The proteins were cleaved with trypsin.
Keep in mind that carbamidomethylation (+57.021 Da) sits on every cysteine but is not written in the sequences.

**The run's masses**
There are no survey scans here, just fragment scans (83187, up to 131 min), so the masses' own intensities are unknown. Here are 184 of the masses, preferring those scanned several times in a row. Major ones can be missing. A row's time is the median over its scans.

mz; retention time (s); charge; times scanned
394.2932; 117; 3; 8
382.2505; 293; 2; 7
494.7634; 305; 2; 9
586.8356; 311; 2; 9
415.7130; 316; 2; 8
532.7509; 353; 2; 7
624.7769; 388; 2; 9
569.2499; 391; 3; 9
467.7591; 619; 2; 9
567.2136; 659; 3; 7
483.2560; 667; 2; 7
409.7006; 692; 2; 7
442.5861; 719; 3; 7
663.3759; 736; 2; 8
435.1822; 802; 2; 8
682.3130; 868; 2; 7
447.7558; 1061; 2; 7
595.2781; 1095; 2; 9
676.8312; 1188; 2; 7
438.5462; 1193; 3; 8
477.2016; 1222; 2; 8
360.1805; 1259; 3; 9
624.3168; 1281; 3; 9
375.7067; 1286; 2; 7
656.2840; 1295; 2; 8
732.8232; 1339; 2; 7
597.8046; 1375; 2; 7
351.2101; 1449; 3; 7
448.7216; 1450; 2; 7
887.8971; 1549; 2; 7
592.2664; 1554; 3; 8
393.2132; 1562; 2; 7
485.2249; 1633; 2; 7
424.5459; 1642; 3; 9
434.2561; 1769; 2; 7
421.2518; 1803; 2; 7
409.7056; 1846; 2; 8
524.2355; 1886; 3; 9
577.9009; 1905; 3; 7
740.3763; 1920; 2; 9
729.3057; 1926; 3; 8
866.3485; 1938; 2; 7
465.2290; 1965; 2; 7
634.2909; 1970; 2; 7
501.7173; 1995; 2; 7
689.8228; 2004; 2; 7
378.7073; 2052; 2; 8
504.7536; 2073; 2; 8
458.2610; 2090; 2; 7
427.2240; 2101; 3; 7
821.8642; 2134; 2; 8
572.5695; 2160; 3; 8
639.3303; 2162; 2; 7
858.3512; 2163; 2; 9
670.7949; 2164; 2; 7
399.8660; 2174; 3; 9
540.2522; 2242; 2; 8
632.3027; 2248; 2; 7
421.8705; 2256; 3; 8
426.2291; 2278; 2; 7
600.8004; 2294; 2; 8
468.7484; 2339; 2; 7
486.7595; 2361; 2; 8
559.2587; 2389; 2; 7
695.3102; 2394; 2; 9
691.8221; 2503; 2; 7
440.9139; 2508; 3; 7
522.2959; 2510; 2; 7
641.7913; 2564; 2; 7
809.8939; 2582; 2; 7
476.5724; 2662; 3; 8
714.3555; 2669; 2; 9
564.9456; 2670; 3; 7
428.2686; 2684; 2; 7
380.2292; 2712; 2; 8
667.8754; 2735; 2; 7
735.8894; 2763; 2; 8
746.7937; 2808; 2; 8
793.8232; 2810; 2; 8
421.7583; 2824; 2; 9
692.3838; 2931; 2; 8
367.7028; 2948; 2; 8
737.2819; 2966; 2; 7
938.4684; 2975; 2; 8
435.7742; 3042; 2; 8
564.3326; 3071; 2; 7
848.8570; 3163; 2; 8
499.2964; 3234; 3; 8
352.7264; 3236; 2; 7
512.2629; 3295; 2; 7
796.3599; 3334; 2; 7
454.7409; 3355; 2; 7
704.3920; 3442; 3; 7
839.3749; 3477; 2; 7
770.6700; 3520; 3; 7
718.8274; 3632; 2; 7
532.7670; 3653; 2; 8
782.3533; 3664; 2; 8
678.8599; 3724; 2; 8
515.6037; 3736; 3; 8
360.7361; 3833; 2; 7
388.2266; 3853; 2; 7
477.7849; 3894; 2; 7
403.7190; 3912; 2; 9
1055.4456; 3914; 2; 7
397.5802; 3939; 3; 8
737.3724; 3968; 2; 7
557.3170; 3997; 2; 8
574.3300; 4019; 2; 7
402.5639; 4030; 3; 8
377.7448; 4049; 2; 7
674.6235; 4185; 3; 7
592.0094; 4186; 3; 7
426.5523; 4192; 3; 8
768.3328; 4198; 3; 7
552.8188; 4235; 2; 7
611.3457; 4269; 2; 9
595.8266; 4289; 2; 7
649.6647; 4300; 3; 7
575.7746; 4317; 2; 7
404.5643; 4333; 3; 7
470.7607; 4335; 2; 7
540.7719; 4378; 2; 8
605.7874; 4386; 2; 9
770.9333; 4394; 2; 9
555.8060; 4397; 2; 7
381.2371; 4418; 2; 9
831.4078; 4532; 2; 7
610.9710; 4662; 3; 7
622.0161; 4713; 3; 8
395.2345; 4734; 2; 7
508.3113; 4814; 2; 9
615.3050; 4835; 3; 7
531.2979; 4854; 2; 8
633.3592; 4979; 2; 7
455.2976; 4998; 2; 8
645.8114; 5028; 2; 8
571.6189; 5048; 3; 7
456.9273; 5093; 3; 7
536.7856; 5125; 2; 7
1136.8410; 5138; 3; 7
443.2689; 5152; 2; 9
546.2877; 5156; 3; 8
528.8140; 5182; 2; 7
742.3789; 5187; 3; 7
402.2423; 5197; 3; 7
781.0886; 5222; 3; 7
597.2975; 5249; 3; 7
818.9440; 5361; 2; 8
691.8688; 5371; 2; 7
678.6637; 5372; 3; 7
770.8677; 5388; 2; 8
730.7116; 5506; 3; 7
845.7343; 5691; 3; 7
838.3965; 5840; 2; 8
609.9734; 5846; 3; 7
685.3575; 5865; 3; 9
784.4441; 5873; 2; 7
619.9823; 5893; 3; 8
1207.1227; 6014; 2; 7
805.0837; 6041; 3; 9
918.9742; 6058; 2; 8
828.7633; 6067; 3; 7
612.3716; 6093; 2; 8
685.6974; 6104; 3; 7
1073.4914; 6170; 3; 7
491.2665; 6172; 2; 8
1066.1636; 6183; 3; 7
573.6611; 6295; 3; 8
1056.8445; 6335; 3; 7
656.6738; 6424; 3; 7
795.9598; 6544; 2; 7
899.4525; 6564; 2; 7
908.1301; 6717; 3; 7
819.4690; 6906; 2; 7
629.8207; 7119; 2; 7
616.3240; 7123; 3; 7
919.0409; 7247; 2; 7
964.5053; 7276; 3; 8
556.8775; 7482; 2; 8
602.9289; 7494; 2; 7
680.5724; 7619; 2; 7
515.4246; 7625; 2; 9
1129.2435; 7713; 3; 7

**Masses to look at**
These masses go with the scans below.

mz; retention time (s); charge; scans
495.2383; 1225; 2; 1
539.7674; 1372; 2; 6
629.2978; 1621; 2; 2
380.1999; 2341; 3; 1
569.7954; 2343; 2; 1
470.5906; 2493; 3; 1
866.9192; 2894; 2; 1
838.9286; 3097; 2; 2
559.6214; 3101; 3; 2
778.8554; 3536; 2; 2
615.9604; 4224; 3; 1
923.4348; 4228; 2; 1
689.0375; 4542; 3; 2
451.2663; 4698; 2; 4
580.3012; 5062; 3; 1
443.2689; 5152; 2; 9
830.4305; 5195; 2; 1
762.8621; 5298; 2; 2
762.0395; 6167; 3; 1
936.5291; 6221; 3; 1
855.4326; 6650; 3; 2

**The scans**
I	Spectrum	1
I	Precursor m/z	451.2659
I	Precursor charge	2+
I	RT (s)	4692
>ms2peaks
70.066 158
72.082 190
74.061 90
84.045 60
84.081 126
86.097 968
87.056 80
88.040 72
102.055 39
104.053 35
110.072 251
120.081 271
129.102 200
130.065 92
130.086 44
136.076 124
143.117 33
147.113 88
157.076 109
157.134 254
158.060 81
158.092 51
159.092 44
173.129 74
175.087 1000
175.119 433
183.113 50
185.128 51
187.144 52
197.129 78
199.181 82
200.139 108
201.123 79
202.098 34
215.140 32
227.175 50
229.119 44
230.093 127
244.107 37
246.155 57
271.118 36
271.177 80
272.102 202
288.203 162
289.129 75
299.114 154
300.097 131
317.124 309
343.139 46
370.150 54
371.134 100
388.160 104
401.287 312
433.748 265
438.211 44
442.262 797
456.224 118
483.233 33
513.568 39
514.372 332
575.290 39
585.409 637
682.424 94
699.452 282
Call: W(+15.99)NALLLR
Estimated probability: 90%
Fragment matches: L/I immonium at 86.097, N immonium at 87.056, int(AL-CO) at 157.134, y1-NH3 at 158.092, W immonium at 159.092, a1 at 175.087, y1 at 175.119, int(AL) at 185.128, int(LL-CO) at 199.181, int(LL) at 227.175, y2-NH3 at 271.177, y2 at 288.203, a2 at 289.129, b2-H2O at 299.114, b2-NH3 at 300.097, b2 at 317.124, b3-H2O at 370.150, b3-NH3 at 371.134, b3 at 388.160, y3 at 401.287, precursor-H2O²⁺ at 442.262, b4-H2O at 483.233, y4 at 514.372, y5 at 585.409, y6-NH3 at 682.424, y6 at 699.452

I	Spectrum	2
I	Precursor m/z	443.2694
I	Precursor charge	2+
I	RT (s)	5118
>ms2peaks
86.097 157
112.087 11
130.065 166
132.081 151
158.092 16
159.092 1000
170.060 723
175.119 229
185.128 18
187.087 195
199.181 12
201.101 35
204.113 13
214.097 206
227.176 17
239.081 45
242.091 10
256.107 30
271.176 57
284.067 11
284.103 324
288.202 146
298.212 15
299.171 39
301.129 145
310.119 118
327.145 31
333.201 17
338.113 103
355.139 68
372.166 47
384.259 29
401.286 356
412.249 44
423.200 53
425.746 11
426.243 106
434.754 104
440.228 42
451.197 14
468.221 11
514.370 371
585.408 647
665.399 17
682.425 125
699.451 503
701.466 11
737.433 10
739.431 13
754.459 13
Relative to scan 1, the neutral mass is about 15.99 Da lighter. Recurring here: scan 1's y1, y2, y3, y4, y5 and y6. Shifted by that mass: scan 1's b2 to 301.129, b3 to 372.166.
Call: WNALLLR
Estimated probability: 99%
Fragment matches: L/I immonium at 86.097, R-NH3 immonium at 112.087, y1-NH3 at 158.092, W immonium at 159.092, y1 at 175.119, int(AL) at 185.128, int(LL-CO) at 199.181, int(LL) at 227.176, y2-NH3 at 271.176, b2-NH3 at 284.103, y2 at 288.202, int(ALL) at 298.212, int(NAL) at 299.171, b2 at 301.129, b3-NH3 at 355.139, b3 at 372.166, y3-NH3 at 384.259, y3 at 401.286, precursor-NH3²⁺ at 434.754, b4-NH3 at 468.221, y4 at 514.370, y5 at 585.408, y6-NH3 at 682.425, y6 at 699.451

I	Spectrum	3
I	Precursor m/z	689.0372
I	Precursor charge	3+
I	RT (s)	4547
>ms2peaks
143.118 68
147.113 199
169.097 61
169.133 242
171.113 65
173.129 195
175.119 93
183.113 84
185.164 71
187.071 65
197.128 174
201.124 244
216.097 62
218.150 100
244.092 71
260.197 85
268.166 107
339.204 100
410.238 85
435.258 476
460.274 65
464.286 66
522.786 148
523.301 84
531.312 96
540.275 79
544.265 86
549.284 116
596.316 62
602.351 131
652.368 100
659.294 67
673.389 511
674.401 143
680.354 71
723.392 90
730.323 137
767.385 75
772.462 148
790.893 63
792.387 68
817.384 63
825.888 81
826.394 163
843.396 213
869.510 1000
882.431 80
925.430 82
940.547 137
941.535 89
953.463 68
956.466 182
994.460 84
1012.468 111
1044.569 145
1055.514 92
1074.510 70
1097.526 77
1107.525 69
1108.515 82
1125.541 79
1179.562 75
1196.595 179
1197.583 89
Call: VKNGPNEGESLAPVAAALEAK
Estimated probability: 99%
Fragment matches: int(VA-CO) at 143.118, y1 at 147.113, int(AP) at 169.097, int(PV-CO) at 169.133, int(VA) at 171.113, int(EG) at 187.071, int(PV) at 197.128, y2-NH3 at 201.124, int(NE-CO) at 216.097, y2 at 218.150, int(NE) at 244.092, int(APV) at 268.166, int(APVA) at 339.204, int(PVAAA) at 410.238, y9²⁺ at 435.258, y4 at 460.274, y5 at 531.312, y6 at 602.351, y7 at 673.389, y8 at 772.462, y9 at 869.510, b9 at 925.430, y10 at 940.547, b10-H2O at 994.460, b10 at 1012.468, b11-NH3 at 1108.515, b11 at 1125.541, b12-NH3 at 1179.562, b12 at 1196.595

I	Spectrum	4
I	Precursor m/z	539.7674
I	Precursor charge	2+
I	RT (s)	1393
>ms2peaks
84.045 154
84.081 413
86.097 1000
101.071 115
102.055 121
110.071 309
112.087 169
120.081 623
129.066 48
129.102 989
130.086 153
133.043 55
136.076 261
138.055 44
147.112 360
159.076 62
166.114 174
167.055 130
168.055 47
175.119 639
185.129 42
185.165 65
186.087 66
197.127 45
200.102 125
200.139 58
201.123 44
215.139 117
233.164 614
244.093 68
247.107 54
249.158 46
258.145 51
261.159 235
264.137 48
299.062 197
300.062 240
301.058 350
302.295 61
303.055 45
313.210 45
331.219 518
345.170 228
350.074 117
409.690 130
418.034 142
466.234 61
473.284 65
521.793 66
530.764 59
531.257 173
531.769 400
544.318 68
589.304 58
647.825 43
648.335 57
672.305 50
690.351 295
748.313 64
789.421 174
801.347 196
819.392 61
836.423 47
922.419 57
Call: unknown

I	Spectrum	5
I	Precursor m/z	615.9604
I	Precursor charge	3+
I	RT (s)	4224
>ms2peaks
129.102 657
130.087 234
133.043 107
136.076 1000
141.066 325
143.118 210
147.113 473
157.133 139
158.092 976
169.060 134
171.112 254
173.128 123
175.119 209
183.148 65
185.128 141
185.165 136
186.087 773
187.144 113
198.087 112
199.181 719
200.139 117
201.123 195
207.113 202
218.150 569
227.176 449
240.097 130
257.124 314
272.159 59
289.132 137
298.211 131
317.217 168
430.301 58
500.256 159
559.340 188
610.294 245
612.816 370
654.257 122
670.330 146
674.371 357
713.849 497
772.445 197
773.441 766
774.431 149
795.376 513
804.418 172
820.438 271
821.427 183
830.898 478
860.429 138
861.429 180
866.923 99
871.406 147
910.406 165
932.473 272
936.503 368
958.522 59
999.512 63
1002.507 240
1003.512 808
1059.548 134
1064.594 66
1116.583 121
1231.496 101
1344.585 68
Call: NAAYSDCKYVDELVAK
Estimated probability: 99%
Fragment matches: y1-H2O at 129.102, y1-NH3 at 130.087, C(cam) immonium at 133.043, Y immonium at 136.076, int(VA-CO) at 143.118, y1 at 147.113, a2 at 158.092, b2-NH3 at 169.060, int(VA) at 171.112, b2 at 186.087, y2-H2O at 200.139, y2-NH3 at 201.123, y2 at 218.150, b3-NH3 at 240.097, b3 at 257.124, int(CK) at 289.132, y3 at 317.217, y4 at 430.301, y5 at 559.340, y10²⁺ at 612.816, y11²⁺ at 670.330, y6 at 674.371, y12²⁺ at 713.849, y7 at 773.441, y13²⁺ at 795.376, y14²⁺ at 830.898, y8 at 936.503, y9 at 1064.594

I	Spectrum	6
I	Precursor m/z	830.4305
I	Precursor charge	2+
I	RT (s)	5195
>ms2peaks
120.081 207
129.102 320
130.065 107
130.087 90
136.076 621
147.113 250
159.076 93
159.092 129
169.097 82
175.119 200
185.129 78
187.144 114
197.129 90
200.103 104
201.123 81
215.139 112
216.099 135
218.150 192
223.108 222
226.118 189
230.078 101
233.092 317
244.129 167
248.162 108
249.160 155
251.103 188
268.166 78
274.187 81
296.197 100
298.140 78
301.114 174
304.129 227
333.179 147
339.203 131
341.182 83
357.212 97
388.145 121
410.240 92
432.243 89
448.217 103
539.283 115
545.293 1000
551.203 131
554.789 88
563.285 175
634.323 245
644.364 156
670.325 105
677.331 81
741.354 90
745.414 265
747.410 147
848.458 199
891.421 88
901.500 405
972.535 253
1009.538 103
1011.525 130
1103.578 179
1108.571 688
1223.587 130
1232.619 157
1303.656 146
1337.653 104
Call: AATIAEMAGVTVPAETK
Estimated probability: 90%
Fragment matches: y1-H2O at 129.102, y1-NH3 at 130.087, y1 at 147.113, b3-H2O at 226.118, b3 at 244.129, y2 at 248.162, int(VPA) at 268.166, int(PAE) at 298.140, b4-H2O at 339.203, b4 at 357.212, b5-H2O at 410.240, b6-H2O at 539.283, y5 at 545.293, y6 at 644.364, b7-H2O at 670.325, b8-H2O at 741.354, y7 at 745.414, y9 at 901.500, y10 at 972.535, y11 at 1103.578, y12 at 1232.619, y13 at 1303.656

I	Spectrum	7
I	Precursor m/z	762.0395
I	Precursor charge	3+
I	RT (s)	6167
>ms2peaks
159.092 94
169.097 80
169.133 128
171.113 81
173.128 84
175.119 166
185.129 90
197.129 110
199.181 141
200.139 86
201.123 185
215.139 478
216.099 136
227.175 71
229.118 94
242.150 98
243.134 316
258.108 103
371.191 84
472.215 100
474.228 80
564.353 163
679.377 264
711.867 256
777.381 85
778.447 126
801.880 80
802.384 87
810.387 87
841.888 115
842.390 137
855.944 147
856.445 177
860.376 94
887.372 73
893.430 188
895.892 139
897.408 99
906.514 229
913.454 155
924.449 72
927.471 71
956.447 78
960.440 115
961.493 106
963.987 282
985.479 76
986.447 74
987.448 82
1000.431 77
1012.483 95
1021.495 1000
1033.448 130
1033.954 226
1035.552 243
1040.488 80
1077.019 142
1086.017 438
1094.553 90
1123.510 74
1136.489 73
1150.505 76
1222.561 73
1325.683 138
Call: IEDTDQERYVEGAVDIIYR
Estimated probability: 99%
Fragment matches: int(AV) at 171.113, y1 at 175.119, int(II-CO) at 199.181, int(VE-CO) at 201.123, a2 at 215.139, int(II) at 227.175, int(VE) at 229.118, b2 at 243.134, int(QE) at 258.108, y4 at 564.353, y5 at 679.377, y6 at 778.447, y14²⁺ at 855.944, y14²⁺+i at 856.445, y8 at 906.514, y15²⁺ at 913.454, y16²⁺ at 963.987, b8 at 987.448, y17-H2O²⁺ at 1012.483, y17²⁺ at 1021.495, y9 at 1035.552, y18-H2O²⁺ at 1077.019, y18²⁺ at 1086.017, b9 at 1150.505

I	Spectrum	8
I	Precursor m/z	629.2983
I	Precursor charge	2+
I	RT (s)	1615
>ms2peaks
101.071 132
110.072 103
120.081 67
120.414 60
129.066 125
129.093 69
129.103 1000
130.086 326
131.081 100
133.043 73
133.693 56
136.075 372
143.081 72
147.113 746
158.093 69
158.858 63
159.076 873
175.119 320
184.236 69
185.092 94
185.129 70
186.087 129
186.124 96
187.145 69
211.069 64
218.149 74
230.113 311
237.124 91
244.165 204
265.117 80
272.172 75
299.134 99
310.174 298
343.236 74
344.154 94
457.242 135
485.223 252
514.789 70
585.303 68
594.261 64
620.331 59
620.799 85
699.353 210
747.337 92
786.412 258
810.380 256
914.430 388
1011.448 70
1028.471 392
Call: TGANSQNQFYK
Estimated probability: 99%
Fragment matches: Q immonium at 101.071, F immonium at 120.081, int(GA) at 129.066, y1-H2O at 129.103, y1-NH3 at 130.086, a2 at 131.081, Y immonium at 136.075, y1 at 147.113, int(AN-CO) at 158.093, b2 at 159.076, int(AN) at 186.087, b3 at 230.113, y2 at 310.174, b4 at 344.154, y3 at 457.242, y4 at 585.303, y5 at 699.353, y6-NH3 at 810.380, y7 at 914.430, y8-NH3 at 1011.448, y8 at 1028.471

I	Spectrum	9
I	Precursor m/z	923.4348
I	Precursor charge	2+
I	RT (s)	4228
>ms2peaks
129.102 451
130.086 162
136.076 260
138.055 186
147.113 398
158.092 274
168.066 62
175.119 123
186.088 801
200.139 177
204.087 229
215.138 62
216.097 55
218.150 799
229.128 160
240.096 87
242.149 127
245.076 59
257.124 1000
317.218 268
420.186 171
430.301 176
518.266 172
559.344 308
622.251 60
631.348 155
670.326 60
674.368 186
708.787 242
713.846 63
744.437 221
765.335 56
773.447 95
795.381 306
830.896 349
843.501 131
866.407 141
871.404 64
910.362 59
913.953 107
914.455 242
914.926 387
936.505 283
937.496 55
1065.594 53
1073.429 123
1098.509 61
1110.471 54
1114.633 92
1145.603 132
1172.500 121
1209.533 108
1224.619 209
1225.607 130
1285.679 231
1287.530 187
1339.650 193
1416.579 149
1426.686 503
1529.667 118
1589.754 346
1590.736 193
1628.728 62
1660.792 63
The same neutral mass as scan 5, in a different charge state and at about the same time. The peaks in common include that scan's y5, y6, y7, y8, y11²⁺, y12²⁺, y13²⁺ and y14²⁺.
Call: NAAYSDCKYVDELVAK
Estimated probability: 99%
Fragment matches: y1-H2O at 129.102, y1-NH3 at 130.086, Y immonium at 136.076, y1 at 147.113, a2 at 158.092, b2 at 186.088, y2-H2O at 200.139, y2 at 218.150, a3 at 229.128, b3-NH3 at 240.096, int(DE) at 245.076, b3 at 257.124, y3 at 317.218, b4 at 420.186, y4 at 430.301, y5 at 559.344, b6 at 622.251, y11²⁺ at 670.326, y6 at 674.368, b12²⁺ at 708.787, y12²⁺ at 713.846, b13²⁺ at 765.335, y7 at 773.447, y13²⁺ at 795.381, y14²⁺ at 830.896, y15²⁺ at 866.407, b8 at 910.362, precursor-NH3²⁺ at 914.926, y8 at 936.505, b9 at 1073.429, b10 at 1172.500, y10 at 1224.619, b11 at 1287.530, y11 at 1339.650, b12 at 1416.579, y12 at 1426.686, b13 at 1529.667, y13 at 1589.754, b14 at 1628.728, y14 at 1660.792

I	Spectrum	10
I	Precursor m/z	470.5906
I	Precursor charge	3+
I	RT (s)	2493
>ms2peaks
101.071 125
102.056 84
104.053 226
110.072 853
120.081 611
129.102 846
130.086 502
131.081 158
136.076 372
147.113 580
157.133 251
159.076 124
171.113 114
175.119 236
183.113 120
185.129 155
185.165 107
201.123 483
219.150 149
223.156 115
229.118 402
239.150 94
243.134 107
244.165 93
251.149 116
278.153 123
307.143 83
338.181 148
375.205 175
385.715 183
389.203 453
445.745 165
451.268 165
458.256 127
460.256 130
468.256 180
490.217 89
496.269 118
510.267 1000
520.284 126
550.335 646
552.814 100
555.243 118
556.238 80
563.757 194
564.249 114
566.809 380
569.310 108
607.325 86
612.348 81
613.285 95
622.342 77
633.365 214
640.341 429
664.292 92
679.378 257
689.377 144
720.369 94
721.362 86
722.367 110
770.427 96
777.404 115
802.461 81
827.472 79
Call: IRPDSAHIELMK
Estimated probability: 99%
Fragment matches: E immonium at 102.056, M immonium at 104.053, H immonium at 110.072, y1-H2O at 129.102, y1-NH3 at 130.086, int(SA-CO) at 131.081, y1 at 147.113, int(SA) at 159.076, b3-H2O²⁺ at 175.119, int(HI-CO) at 223.156, int(IE) at 243.134, int(HI) at 251.149, y2 at 278.153, y6²⁺ at 385.715, b7²⁺ at 389.203, b8²⁺ at 445.745, b9²⁺ at 510.267, y4 at 520.284, b10²⁺ at 566.809, b5 at 569.310, a6 at 612.348, y5 at 633.365, b6 at 640.341, y6 at 770.427, b7 at 777.404

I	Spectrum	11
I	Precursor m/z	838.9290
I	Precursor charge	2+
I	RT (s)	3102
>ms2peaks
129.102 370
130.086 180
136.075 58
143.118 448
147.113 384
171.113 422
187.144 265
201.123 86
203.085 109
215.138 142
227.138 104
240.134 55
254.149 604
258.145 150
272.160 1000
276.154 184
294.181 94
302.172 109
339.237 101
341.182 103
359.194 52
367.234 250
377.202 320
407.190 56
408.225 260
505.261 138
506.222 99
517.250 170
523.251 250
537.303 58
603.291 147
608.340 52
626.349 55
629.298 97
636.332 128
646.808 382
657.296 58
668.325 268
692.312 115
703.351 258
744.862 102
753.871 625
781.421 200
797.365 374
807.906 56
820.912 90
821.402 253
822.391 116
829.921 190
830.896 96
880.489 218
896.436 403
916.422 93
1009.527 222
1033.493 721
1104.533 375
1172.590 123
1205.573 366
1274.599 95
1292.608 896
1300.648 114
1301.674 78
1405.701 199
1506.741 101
Call: GITISTAHVEYQTEK
Estimated probability: 99%
Fragment matches: y1-H2O at 129.102, y1-NH3 at 130.086, Y immonium at 136.075, a2 at 143.118, y1 at 147.113, b2 at 171.113, int(IT-CO) at 187.144, int(IS) at 201.123, int(IT) at 215.138, b3-H2O at 254.149, y2-H2O at 258.145, b3 at 272.160, y2 at 276.154, int(TIS) at 302.172, y3-H2O at 359.194, b4-H2O at 367.234, y3 at 377.202, y4 at 505.261, y8²⁺ at 517.250, y10²⁺ at 603.291, b7-H2O at 626.349, y11²⁺ at 646.808, y5 at 668.325, y12²⁺ at 703.351, y13-H2O²⁺ at 744.862, y13²⁺ at 753.871, b8 at 781.421, y6 at 797.365, precursor-H2O²⁺ at 829.921, b9 at 880.489, y7 at 896.436, b10 at 1009.527, y8 at 1033.493, y9 at 1104.533, b11 at 1172.590, y10 at 1205.573, y11-H2O at 1274.599, y11 at 1292.608, b12 at 1300.648, y12 at 1405.701, y13 at 1506.741

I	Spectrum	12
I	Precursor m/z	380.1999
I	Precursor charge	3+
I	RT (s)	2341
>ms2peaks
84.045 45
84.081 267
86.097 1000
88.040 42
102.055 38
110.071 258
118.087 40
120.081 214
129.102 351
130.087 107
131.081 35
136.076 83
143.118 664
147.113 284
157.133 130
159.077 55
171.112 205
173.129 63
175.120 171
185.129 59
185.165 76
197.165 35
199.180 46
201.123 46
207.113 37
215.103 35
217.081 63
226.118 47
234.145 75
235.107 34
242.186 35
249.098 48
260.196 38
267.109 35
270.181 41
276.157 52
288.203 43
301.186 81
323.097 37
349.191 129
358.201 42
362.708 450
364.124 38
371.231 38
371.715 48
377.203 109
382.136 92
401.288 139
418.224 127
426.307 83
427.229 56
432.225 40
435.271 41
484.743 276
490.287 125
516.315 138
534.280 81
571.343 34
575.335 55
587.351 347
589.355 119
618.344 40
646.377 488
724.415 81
Call: AVDEHADLLR
Estimated probability: 99%
Fragment matches: E-H2O immonium at 84.045, L/I immonium at 86.097, D immonium at 88.040, E immonium at 102.055, H immonium at 110.071, a2 at 143.118, b2 at 171.112, y1 at 175.120, int(VD) at 215.103, int(EH-H2O) at 249.098, int(EH) at 267.109, y2 at 288.203, y6²⁺ at 362.708, int(DEH-H2O) at 364.124, int(DEH) at 382.136, y3 at 401.288, y7-H2O²⁺ at 418.224, y7²⁺ at 427.229, y8²⁺ at 484.743, y4 at 516.315, y9²⁺ at 534.280, y5 at 587.351, y6 at 724.415

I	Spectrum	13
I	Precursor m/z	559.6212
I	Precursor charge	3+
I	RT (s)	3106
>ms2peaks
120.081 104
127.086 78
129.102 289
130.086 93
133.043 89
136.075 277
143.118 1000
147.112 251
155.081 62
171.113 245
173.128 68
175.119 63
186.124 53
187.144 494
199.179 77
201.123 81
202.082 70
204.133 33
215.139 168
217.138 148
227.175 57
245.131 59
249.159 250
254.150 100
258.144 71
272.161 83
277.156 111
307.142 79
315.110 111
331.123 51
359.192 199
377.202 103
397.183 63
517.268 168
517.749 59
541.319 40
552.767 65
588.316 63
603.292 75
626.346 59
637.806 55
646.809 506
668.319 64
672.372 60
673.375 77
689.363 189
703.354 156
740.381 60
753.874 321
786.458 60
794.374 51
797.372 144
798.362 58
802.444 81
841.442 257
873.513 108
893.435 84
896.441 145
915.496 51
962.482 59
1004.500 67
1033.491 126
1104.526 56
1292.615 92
The same neutral mass as scan 11, at another charge and at about the same time. Recurring here: that scan's y7, y8, y9, y10²⁺, y11, y11²⁺, y12²⁺ and y13²⁺.
Call: GITISTAHVEYQTEK
Estimated probability: 99%
Fragment matches: y1-H2O at 129.102, y1-NH3 at 130.086, Y immonium at 136.075, a2 at 143.118, y1 at 147.112, b2 at 171.113, int(IS-CO) at 173.128, int(IT-CO) at 187.144, int(IS) at 201.123, int(IT) at 215.139, b3-H2O at 254.150, y2-H2O at 258.144, b3 at 272.161, y3-H2O at 359.192, y3 at 377.202, int(STAH) at 397.183, y9²⁺ at 552.767, y10²⁺ at 603.292, b7-H2O at 626.346, y11-H2O²⁺ at 637.806, y11²⁺ at 646.809, y5 at 668.319, y12²⁺ at 703.354, y13²⁺ at 753.874, y6 at 797.372, y7 at 896.441, y8 at 1033.491, y9 at 1104.526, y11 at 1292.615

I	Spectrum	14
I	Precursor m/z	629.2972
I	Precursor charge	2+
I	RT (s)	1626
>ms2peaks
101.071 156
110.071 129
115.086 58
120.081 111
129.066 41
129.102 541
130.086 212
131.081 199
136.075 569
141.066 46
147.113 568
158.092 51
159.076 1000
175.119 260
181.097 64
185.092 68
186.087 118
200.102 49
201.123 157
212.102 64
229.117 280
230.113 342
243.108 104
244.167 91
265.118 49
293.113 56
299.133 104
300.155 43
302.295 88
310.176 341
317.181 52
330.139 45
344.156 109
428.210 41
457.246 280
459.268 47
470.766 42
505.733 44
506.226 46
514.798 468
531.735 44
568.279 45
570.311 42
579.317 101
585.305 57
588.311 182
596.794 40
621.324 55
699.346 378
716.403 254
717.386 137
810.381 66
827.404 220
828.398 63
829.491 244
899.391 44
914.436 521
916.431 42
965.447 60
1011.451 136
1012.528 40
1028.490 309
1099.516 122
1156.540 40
Same precursor as scan 8 and at about the same time. Shared peaks include that scan's b3, b4, y1, y2, y3, y4, y5 and y7.
Call: TGANSQNQFYK
Estimated probability: 99%
Fragment matches: Q immonium at 101.071, F immonium at 120.081, int(GA) at 129.066, y1-H2O at 129.102, y1-NH3 at 130.086, a2 at 131.081, Y immonium at 136.075, b2-H2O at 141.066, y1 at 147.113, int(AN-CO) at 158.092, b2 at 159.076, int(AN) at 186.087, b3-H2O at 212.102, b3 at 230.113, int(QN) at 243.108, y2 at 310.176, int(NSQ) at 330.139, b4 at 344.156, y3 at 457.246, y8-H2O²⁺ at 505.733, y8-NH3²⁺ at 506.226, y4-NH3 at 568.279, y4 at 585.305, y5 at 699.346, y6-NH3 at 810.381, y6 at 827.404, y7 at 914.436, y8-NH3 at 1011.451, y9 at 1099.516, y10 at 1156.540

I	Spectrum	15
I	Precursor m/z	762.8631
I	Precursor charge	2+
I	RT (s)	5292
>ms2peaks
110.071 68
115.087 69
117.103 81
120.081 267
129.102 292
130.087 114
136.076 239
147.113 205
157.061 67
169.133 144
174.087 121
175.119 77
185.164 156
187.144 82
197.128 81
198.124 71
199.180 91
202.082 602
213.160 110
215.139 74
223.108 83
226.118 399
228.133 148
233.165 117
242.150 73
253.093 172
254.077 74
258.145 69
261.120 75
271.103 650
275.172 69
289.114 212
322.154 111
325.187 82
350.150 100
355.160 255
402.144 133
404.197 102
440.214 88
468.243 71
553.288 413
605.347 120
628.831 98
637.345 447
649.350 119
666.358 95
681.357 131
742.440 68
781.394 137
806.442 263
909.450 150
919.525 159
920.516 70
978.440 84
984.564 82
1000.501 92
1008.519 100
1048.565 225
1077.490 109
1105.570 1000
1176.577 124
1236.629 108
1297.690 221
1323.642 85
Call: NSSMPVQDIQMFK
Estimated probability: 98%
Fragment matches: F immonium at 120.081, y1-H2O at 129.102, y1-NH3 at 130.087, y1 at 147.113, int(PV-CO) at 169.133, a2 at 174.087, int(PV) at 197.128, b2 at 202.082, int(VQ) at 228.133, int(IQ) at 242.150, a3 at 261.120, b3-H2O at 271.103, b3 at 289.114, int(PVQ) at 325.187, b4-H2O at 402.144, int(PVQD) at 440.214, y5 at 666.358, int(PVQDIQ) at 681.357, y6 at 781.394, y7 at 909.450, y8 at 1008.519, y9 at 1105.570, y11 at 1323.642

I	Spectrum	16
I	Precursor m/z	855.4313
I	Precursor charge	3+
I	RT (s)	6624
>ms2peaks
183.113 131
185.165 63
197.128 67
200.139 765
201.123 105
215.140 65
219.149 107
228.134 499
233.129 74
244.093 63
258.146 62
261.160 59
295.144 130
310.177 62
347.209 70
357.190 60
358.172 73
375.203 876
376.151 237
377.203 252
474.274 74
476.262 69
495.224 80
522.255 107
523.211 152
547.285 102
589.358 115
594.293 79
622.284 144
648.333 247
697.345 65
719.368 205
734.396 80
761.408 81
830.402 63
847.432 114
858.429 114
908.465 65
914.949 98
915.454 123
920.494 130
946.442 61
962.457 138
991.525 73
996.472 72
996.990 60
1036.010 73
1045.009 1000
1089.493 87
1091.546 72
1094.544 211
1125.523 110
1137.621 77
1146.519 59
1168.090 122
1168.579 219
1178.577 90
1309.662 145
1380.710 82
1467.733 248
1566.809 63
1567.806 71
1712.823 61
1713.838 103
Call: NLFVPYDFVSAGDKTFGDLVTEK via the M+2 peak
Estimated probability: 99%
Fragment matches: int(VT-H2O) at 183.113, int(VP) at 197.128, a2 at 200.139, int(VT) at 201.123, b2 at 228.134, int(AGD) at 244.093, y2-H2O at 258.146, int(LF) at 261.160, a3 at 347.209, b3-H2O at 357.190, b3-NH3 at 358.172, b3 at 375.203, int(PYD) at 376.151, y3 at 377.203, b4 at 474.274, y5 at 589.358, int(PYDFV) at 622.284, b6 at 734.396, y7 at 761.408, y8 at 908.465, y17²⁺ at 914.949, y17²⁺+i at 915.454, y9-H2O at 991.525, b8 at 996.472, y19-H2O²⁺ at 1036.010, y19²⁺ at 1045.009, y20²⁺ at 1094.544, y10 at 1137.621, y21²⁺ at 1168.090, y12 at 1309.662, y13 at 1380.710, y14 at 1467.733, y15 at 1566.809, y15+i at 1567.806, y16 at 1713.838

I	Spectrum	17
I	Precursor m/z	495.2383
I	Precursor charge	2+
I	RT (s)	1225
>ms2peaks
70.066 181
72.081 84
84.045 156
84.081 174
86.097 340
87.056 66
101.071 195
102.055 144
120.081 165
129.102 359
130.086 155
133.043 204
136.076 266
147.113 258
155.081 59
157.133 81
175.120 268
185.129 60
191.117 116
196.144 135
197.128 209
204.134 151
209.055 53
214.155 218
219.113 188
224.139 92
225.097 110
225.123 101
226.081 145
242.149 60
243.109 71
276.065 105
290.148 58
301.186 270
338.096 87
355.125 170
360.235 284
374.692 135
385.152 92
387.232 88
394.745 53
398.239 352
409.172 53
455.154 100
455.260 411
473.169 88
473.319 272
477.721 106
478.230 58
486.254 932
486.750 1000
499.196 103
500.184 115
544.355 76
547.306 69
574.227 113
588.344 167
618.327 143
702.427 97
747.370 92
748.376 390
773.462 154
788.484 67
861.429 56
Call: QNEYGPPGK
Estimated probability: 99%
Fragment matches: P immonium at 70.066, E-H2O immonium at 84.045, K-NH3 immonium at 84.081, N immonium at 87.056, a1 at 101.071, E immonium at 102.055, y1-H2O at 129.102, y1-NH3 at 130.086, Y immonium at 136.076, y1 at 147.113, y2 at 204.134, b2-H2O at 225.097, b2-NH3 at 226.081, b2 at 243.109, y3 at 301.186, b3-NH3 at 355.125, y4 at 398.239, y5 at 455.260, b5-H2O at 574.227, y6 at 618.327, y7 at 747.370
Likely interfering peptide: QLCDIGKR (2+, m/z 495.26): y1 at 175.120, b2 at 242.149, y3 at 360.235, y4 at 473.319, y5 at 588.344, y6 at 748.376

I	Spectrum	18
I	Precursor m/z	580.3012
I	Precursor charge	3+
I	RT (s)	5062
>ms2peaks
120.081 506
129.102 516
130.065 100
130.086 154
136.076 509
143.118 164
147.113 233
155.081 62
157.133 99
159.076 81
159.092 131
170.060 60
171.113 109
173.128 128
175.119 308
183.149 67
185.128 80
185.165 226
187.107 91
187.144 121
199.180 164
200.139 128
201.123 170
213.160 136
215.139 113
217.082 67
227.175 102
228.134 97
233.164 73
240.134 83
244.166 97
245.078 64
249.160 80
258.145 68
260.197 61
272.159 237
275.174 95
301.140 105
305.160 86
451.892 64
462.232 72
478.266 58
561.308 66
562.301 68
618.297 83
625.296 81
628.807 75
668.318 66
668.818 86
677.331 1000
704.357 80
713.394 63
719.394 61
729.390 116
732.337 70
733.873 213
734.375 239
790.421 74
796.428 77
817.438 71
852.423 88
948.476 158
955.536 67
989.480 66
Call: no confident match

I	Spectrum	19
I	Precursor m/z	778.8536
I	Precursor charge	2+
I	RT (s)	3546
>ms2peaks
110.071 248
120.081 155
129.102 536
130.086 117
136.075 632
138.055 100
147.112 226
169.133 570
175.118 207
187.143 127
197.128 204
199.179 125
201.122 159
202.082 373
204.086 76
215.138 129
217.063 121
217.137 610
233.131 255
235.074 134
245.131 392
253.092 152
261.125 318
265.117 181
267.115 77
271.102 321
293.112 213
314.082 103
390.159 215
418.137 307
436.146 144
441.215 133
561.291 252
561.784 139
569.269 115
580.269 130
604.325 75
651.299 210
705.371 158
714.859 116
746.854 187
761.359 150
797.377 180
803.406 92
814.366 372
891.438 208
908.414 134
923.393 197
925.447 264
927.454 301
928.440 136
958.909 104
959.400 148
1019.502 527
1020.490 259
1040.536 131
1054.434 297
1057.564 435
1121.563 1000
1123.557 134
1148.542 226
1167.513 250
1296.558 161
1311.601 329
Call: NSSM(+15.99)PVQDIQM(+15.99)FK
Estimated probability: 90%
Fragment matches: F immonium at 120.081, y1-H2O at 129.102, y1-NH3 at 130.086, y1 at 147.112, b2 at 202.082, b3-H2O at 271.102, b4-H2O at 418.137, b4 at 436.146, y3 at 441.215, y9²⁺ at 561.291, y4 at 569.269, precursor-CH4SO²⁺ at 746.854, y6 at 797.377, y7-NH3 at 908.414, y7 at 925.447, y9-CH4SO at 1057.564, y9 at 1121.563
Likely interfering peptide: VGSSADILYASSGSSR (2+, m/z 778.88): y1 at 175.118, y6 at 580.269, y7 at 651.299, y8 at 814.366, y9 at 927.454, y10 at 1040.536

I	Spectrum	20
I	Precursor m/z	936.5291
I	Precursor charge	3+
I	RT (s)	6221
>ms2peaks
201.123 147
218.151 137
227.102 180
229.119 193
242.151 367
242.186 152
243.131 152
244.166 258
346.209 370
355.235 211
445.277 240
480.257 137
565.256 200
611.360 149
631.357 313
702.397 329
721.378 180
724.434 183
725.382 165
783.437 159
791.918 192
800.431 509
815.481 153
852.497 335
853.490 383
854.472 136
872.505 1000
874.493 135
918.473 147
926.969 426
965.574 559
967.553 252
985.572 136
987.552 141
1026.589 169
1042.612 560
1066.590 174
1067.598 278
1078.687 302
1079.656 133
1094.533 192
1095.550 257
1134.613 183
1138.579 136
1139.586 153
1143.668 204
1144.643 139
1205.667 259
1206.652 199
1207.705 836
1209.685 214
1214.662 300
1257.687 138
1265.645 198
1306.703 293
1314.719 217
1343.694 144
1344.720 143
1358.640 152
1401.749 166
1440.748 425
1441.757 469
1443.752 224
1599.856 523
Call: AGIIKPGNTIIEPTSGNTGIGLAWVGAAK via the M+1 peak
Estimated probability: 90%
Fragment matches: y2-NH3 at 201.123, y2 at 218.151, int(EP) at 227.102, b3 at 242.151, int(IK) at 242.186, y4 at 346.209, b4 at 355.235, y5 at 445.277, y6 at 631.357, y7 at 702.397, y17-NH3²⁺ at 791.918, y17²⁺ at 800.431, y8 at 815.481, b9 at 852.497, y9 at 872.505, b10 at 965.574, y11 at 1042.612, y12 at 1143.668, b12 at 1207.705, y13 at 1257.687, y14 at 1314.719, y15 at 1401.749, y17 at 1599.856

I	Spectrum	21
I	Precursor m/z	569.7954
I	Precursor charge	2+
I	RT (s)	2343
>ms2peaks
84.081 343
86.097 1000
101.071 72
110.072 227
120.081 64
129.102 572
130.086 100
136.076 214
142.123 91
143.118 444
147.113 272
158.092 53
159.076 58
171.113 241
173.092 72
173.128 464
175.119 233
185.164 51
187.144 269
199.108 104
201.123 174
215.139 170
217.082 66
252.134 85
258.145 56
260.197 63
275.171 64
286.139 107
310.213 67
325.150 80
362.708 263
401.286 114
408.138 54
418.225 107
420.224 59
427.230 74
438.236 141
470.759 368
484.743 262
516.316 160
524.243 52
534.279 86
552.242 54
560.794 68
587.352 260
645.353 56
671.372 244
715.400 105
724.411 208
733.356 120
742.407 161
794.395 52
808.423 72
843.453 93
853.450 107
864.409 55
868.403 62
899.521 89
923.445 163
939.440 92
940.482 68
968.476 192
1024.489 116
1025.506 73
The same neutral mass as scan 12, in a different charge state and at about the same time. Shared peaks include scan 12's y3, y4, y5, y6, y6²⁺, y7²⁺, y8²⁺ and y9²⁺.
Call: AVDEHADLLR
Estimated probability: 99%
Fragment matches: L/I immonium at 86.097, H immonium at 110.072, a2 at 143.118, y1-NH3 at 158.092, b2 at 171.113, y1 at 175.119, a3 at 258.145, b3 at 286.139, y6²⁺ at 362.708, y3 at 401.286, y7-H2O²⁺ at 418.225, y7²⁺ at 427.230, y8²⁺ at 484.743, y4 at 516.316, a5 at 524.243, y9²⁺ at 534.279, b5 at 552.242, precursor-H2O²⁺ at 560.794, y5 at 587.352, y6 at 724.411, y7 at 853.450, y8 at 968.476

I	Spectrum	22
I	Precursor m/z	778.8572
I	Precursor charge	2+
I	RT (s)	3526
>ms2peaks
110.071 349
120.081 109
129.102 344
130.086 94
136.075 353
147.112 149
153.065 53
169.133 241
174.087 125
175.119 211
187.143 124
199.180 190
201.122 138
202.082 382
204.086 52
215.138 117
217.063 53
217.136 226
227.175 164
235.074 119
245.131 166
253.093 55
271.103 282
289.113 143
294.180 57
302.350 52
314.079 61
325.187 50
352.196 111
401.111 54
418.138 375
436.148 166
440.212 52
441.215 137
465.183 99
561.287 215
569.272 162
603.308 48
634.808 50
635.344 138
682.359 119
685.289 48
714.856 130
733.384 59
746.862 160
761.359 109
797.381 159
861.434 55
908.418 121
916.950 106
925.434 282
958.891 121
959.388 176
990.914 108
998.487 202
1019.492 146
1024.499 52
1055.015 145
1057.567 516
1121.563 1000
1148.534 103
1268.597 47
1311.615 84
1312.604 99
The same precursor as scan 19 and at about the same time. Recurring here: that scan's b4, y1, y3, y4, y6, y7, y9 and y9²⁺.
Call: NSSM(+15.99)PVQDIQM(+15.99)FK
Estimated probability: 99%
Fragment matches: F immonium at 120.081, y1-H2O at 129.102, y1-NH3 at 130.086, y1 at 147.112, a2 at 174.087, b2 at 202.082, int(SM(+15.99)-H2O) at 217.063, int(SM(+15.99)) at 235.074, b3-H2O at 271.103, b3 at 289.113, y2 at 294.180, int(PVQ) at 325.187, b4-H2O at 418.138, b4 at 436.148, int(PVQD) at 440.212, y3 at 441.215, y9²⁺ at 561.287, y4 at 569.272, y10²⁺ at 634.808, y5 at 682.359, y6-CH4SO at 733.384, y6 at 797.381, y7-NH3 at 908.418, y7 at 925.434, y8 at 1024.499, y9-CH4SO at 1057.567, y9 at 1121.563, y10 at 1268.597

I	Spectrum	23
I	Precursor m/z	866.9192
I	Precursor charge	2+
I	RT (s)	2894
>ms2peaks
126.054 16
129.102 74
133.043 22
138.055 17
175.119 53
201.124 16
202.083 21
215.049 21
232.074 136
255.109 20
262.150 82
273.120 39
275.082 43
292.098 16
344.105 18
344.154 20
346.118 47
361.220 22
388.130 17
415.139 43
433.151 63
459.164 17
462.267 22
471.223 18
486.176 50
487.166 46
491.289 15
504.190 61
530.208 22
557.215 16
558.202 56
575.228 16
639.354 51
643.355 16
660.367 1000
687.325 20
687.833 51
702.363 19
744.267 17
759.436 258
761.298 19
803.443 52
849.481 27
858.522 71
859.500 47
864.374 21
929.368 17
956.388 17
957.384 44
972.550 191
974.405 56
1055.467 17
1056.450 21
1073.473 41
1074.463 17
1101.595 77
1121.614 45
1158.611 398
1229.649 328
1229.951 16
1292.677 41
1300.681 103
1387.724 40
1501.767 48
Call: ACNSAAGENVVPTTVSR
Estimated probability: 99%
Fragment matches: C(cam) immonium at 133.043, y1 at 175.119, int(TV) at 201.124, int(NS) at 202.083, b2 at 232.074, int(NSA-H2O) at 255.109, y2 at 262.150, int(NSA) at 273.120, int(CN) at 275.082, b3 at 346.118, y3 at 361.220, b4-H2O at 415.139, b4 at 433.151, y4 at 462.267, b5-H2O at 486.176, b5-NH3 at 487.166, b5 at 504.190, b6-H2O at 557.215, b6-NH3 at 558.202, b6 at 575.228, y6 at 660.367, b8-NH3 at 744.267, y7 at 759.436, b8 at 761.298, b10-H2O at 956.388, b10-NH3 at 957.384, y9 at 972.550, b10 at 974.405, b11-H2O at 1055.467, b11-NH3 at 1056.450, b11 at 1073.473, y10 at 1101.595, y11 at 1158.611, y12 at 1229.649, y13 at 1300.681, y14 at 1387.724, y15 at 1501.767

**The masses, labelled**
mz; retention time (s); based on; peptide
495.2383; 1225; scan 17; QNEYGPPGK
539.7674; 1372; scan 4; no label
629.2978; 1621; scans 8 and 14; TGANSQNQFYK
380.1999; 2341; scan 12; AVDEHADLLR
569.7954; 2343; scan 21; AVDEHADLLR
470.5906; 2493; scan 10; IRPDSAHIELMK
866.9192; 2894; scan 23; ACNSAAGENVVPTTVSR
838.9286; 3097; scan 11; GITISTAHVEYQTEK
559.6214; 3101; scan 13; GITISTAHVEYQTEK
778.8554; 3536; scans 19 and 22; NSSM(+15.99)PVQDIQM(+15.99)FK
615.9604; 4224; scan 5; NAAYSDCKYVDELVAK
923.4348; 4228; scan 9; NAAYSDCKYVDELVAK
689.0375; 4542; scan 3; VKNGPNEGESLAPVAAALEAK
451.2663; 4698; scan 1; W(+15.99)NALLLR
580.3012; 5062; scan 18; no label
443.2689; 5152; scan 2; WNALLLR
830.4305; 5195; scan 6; AATIAEMAGVTVPAETK
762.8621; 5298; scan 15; NSSMPVQDIQMFK
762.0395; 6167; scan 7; IEDTDQERYVEGAVDIIYR
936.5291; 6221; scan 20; AGIIKPGNTIIEPTSGNTGIGLAWVGAAK via the M+1 peak
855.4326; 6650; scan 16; NLFVPYDFVSAGDKTFGDLVTEK via the M+2 peak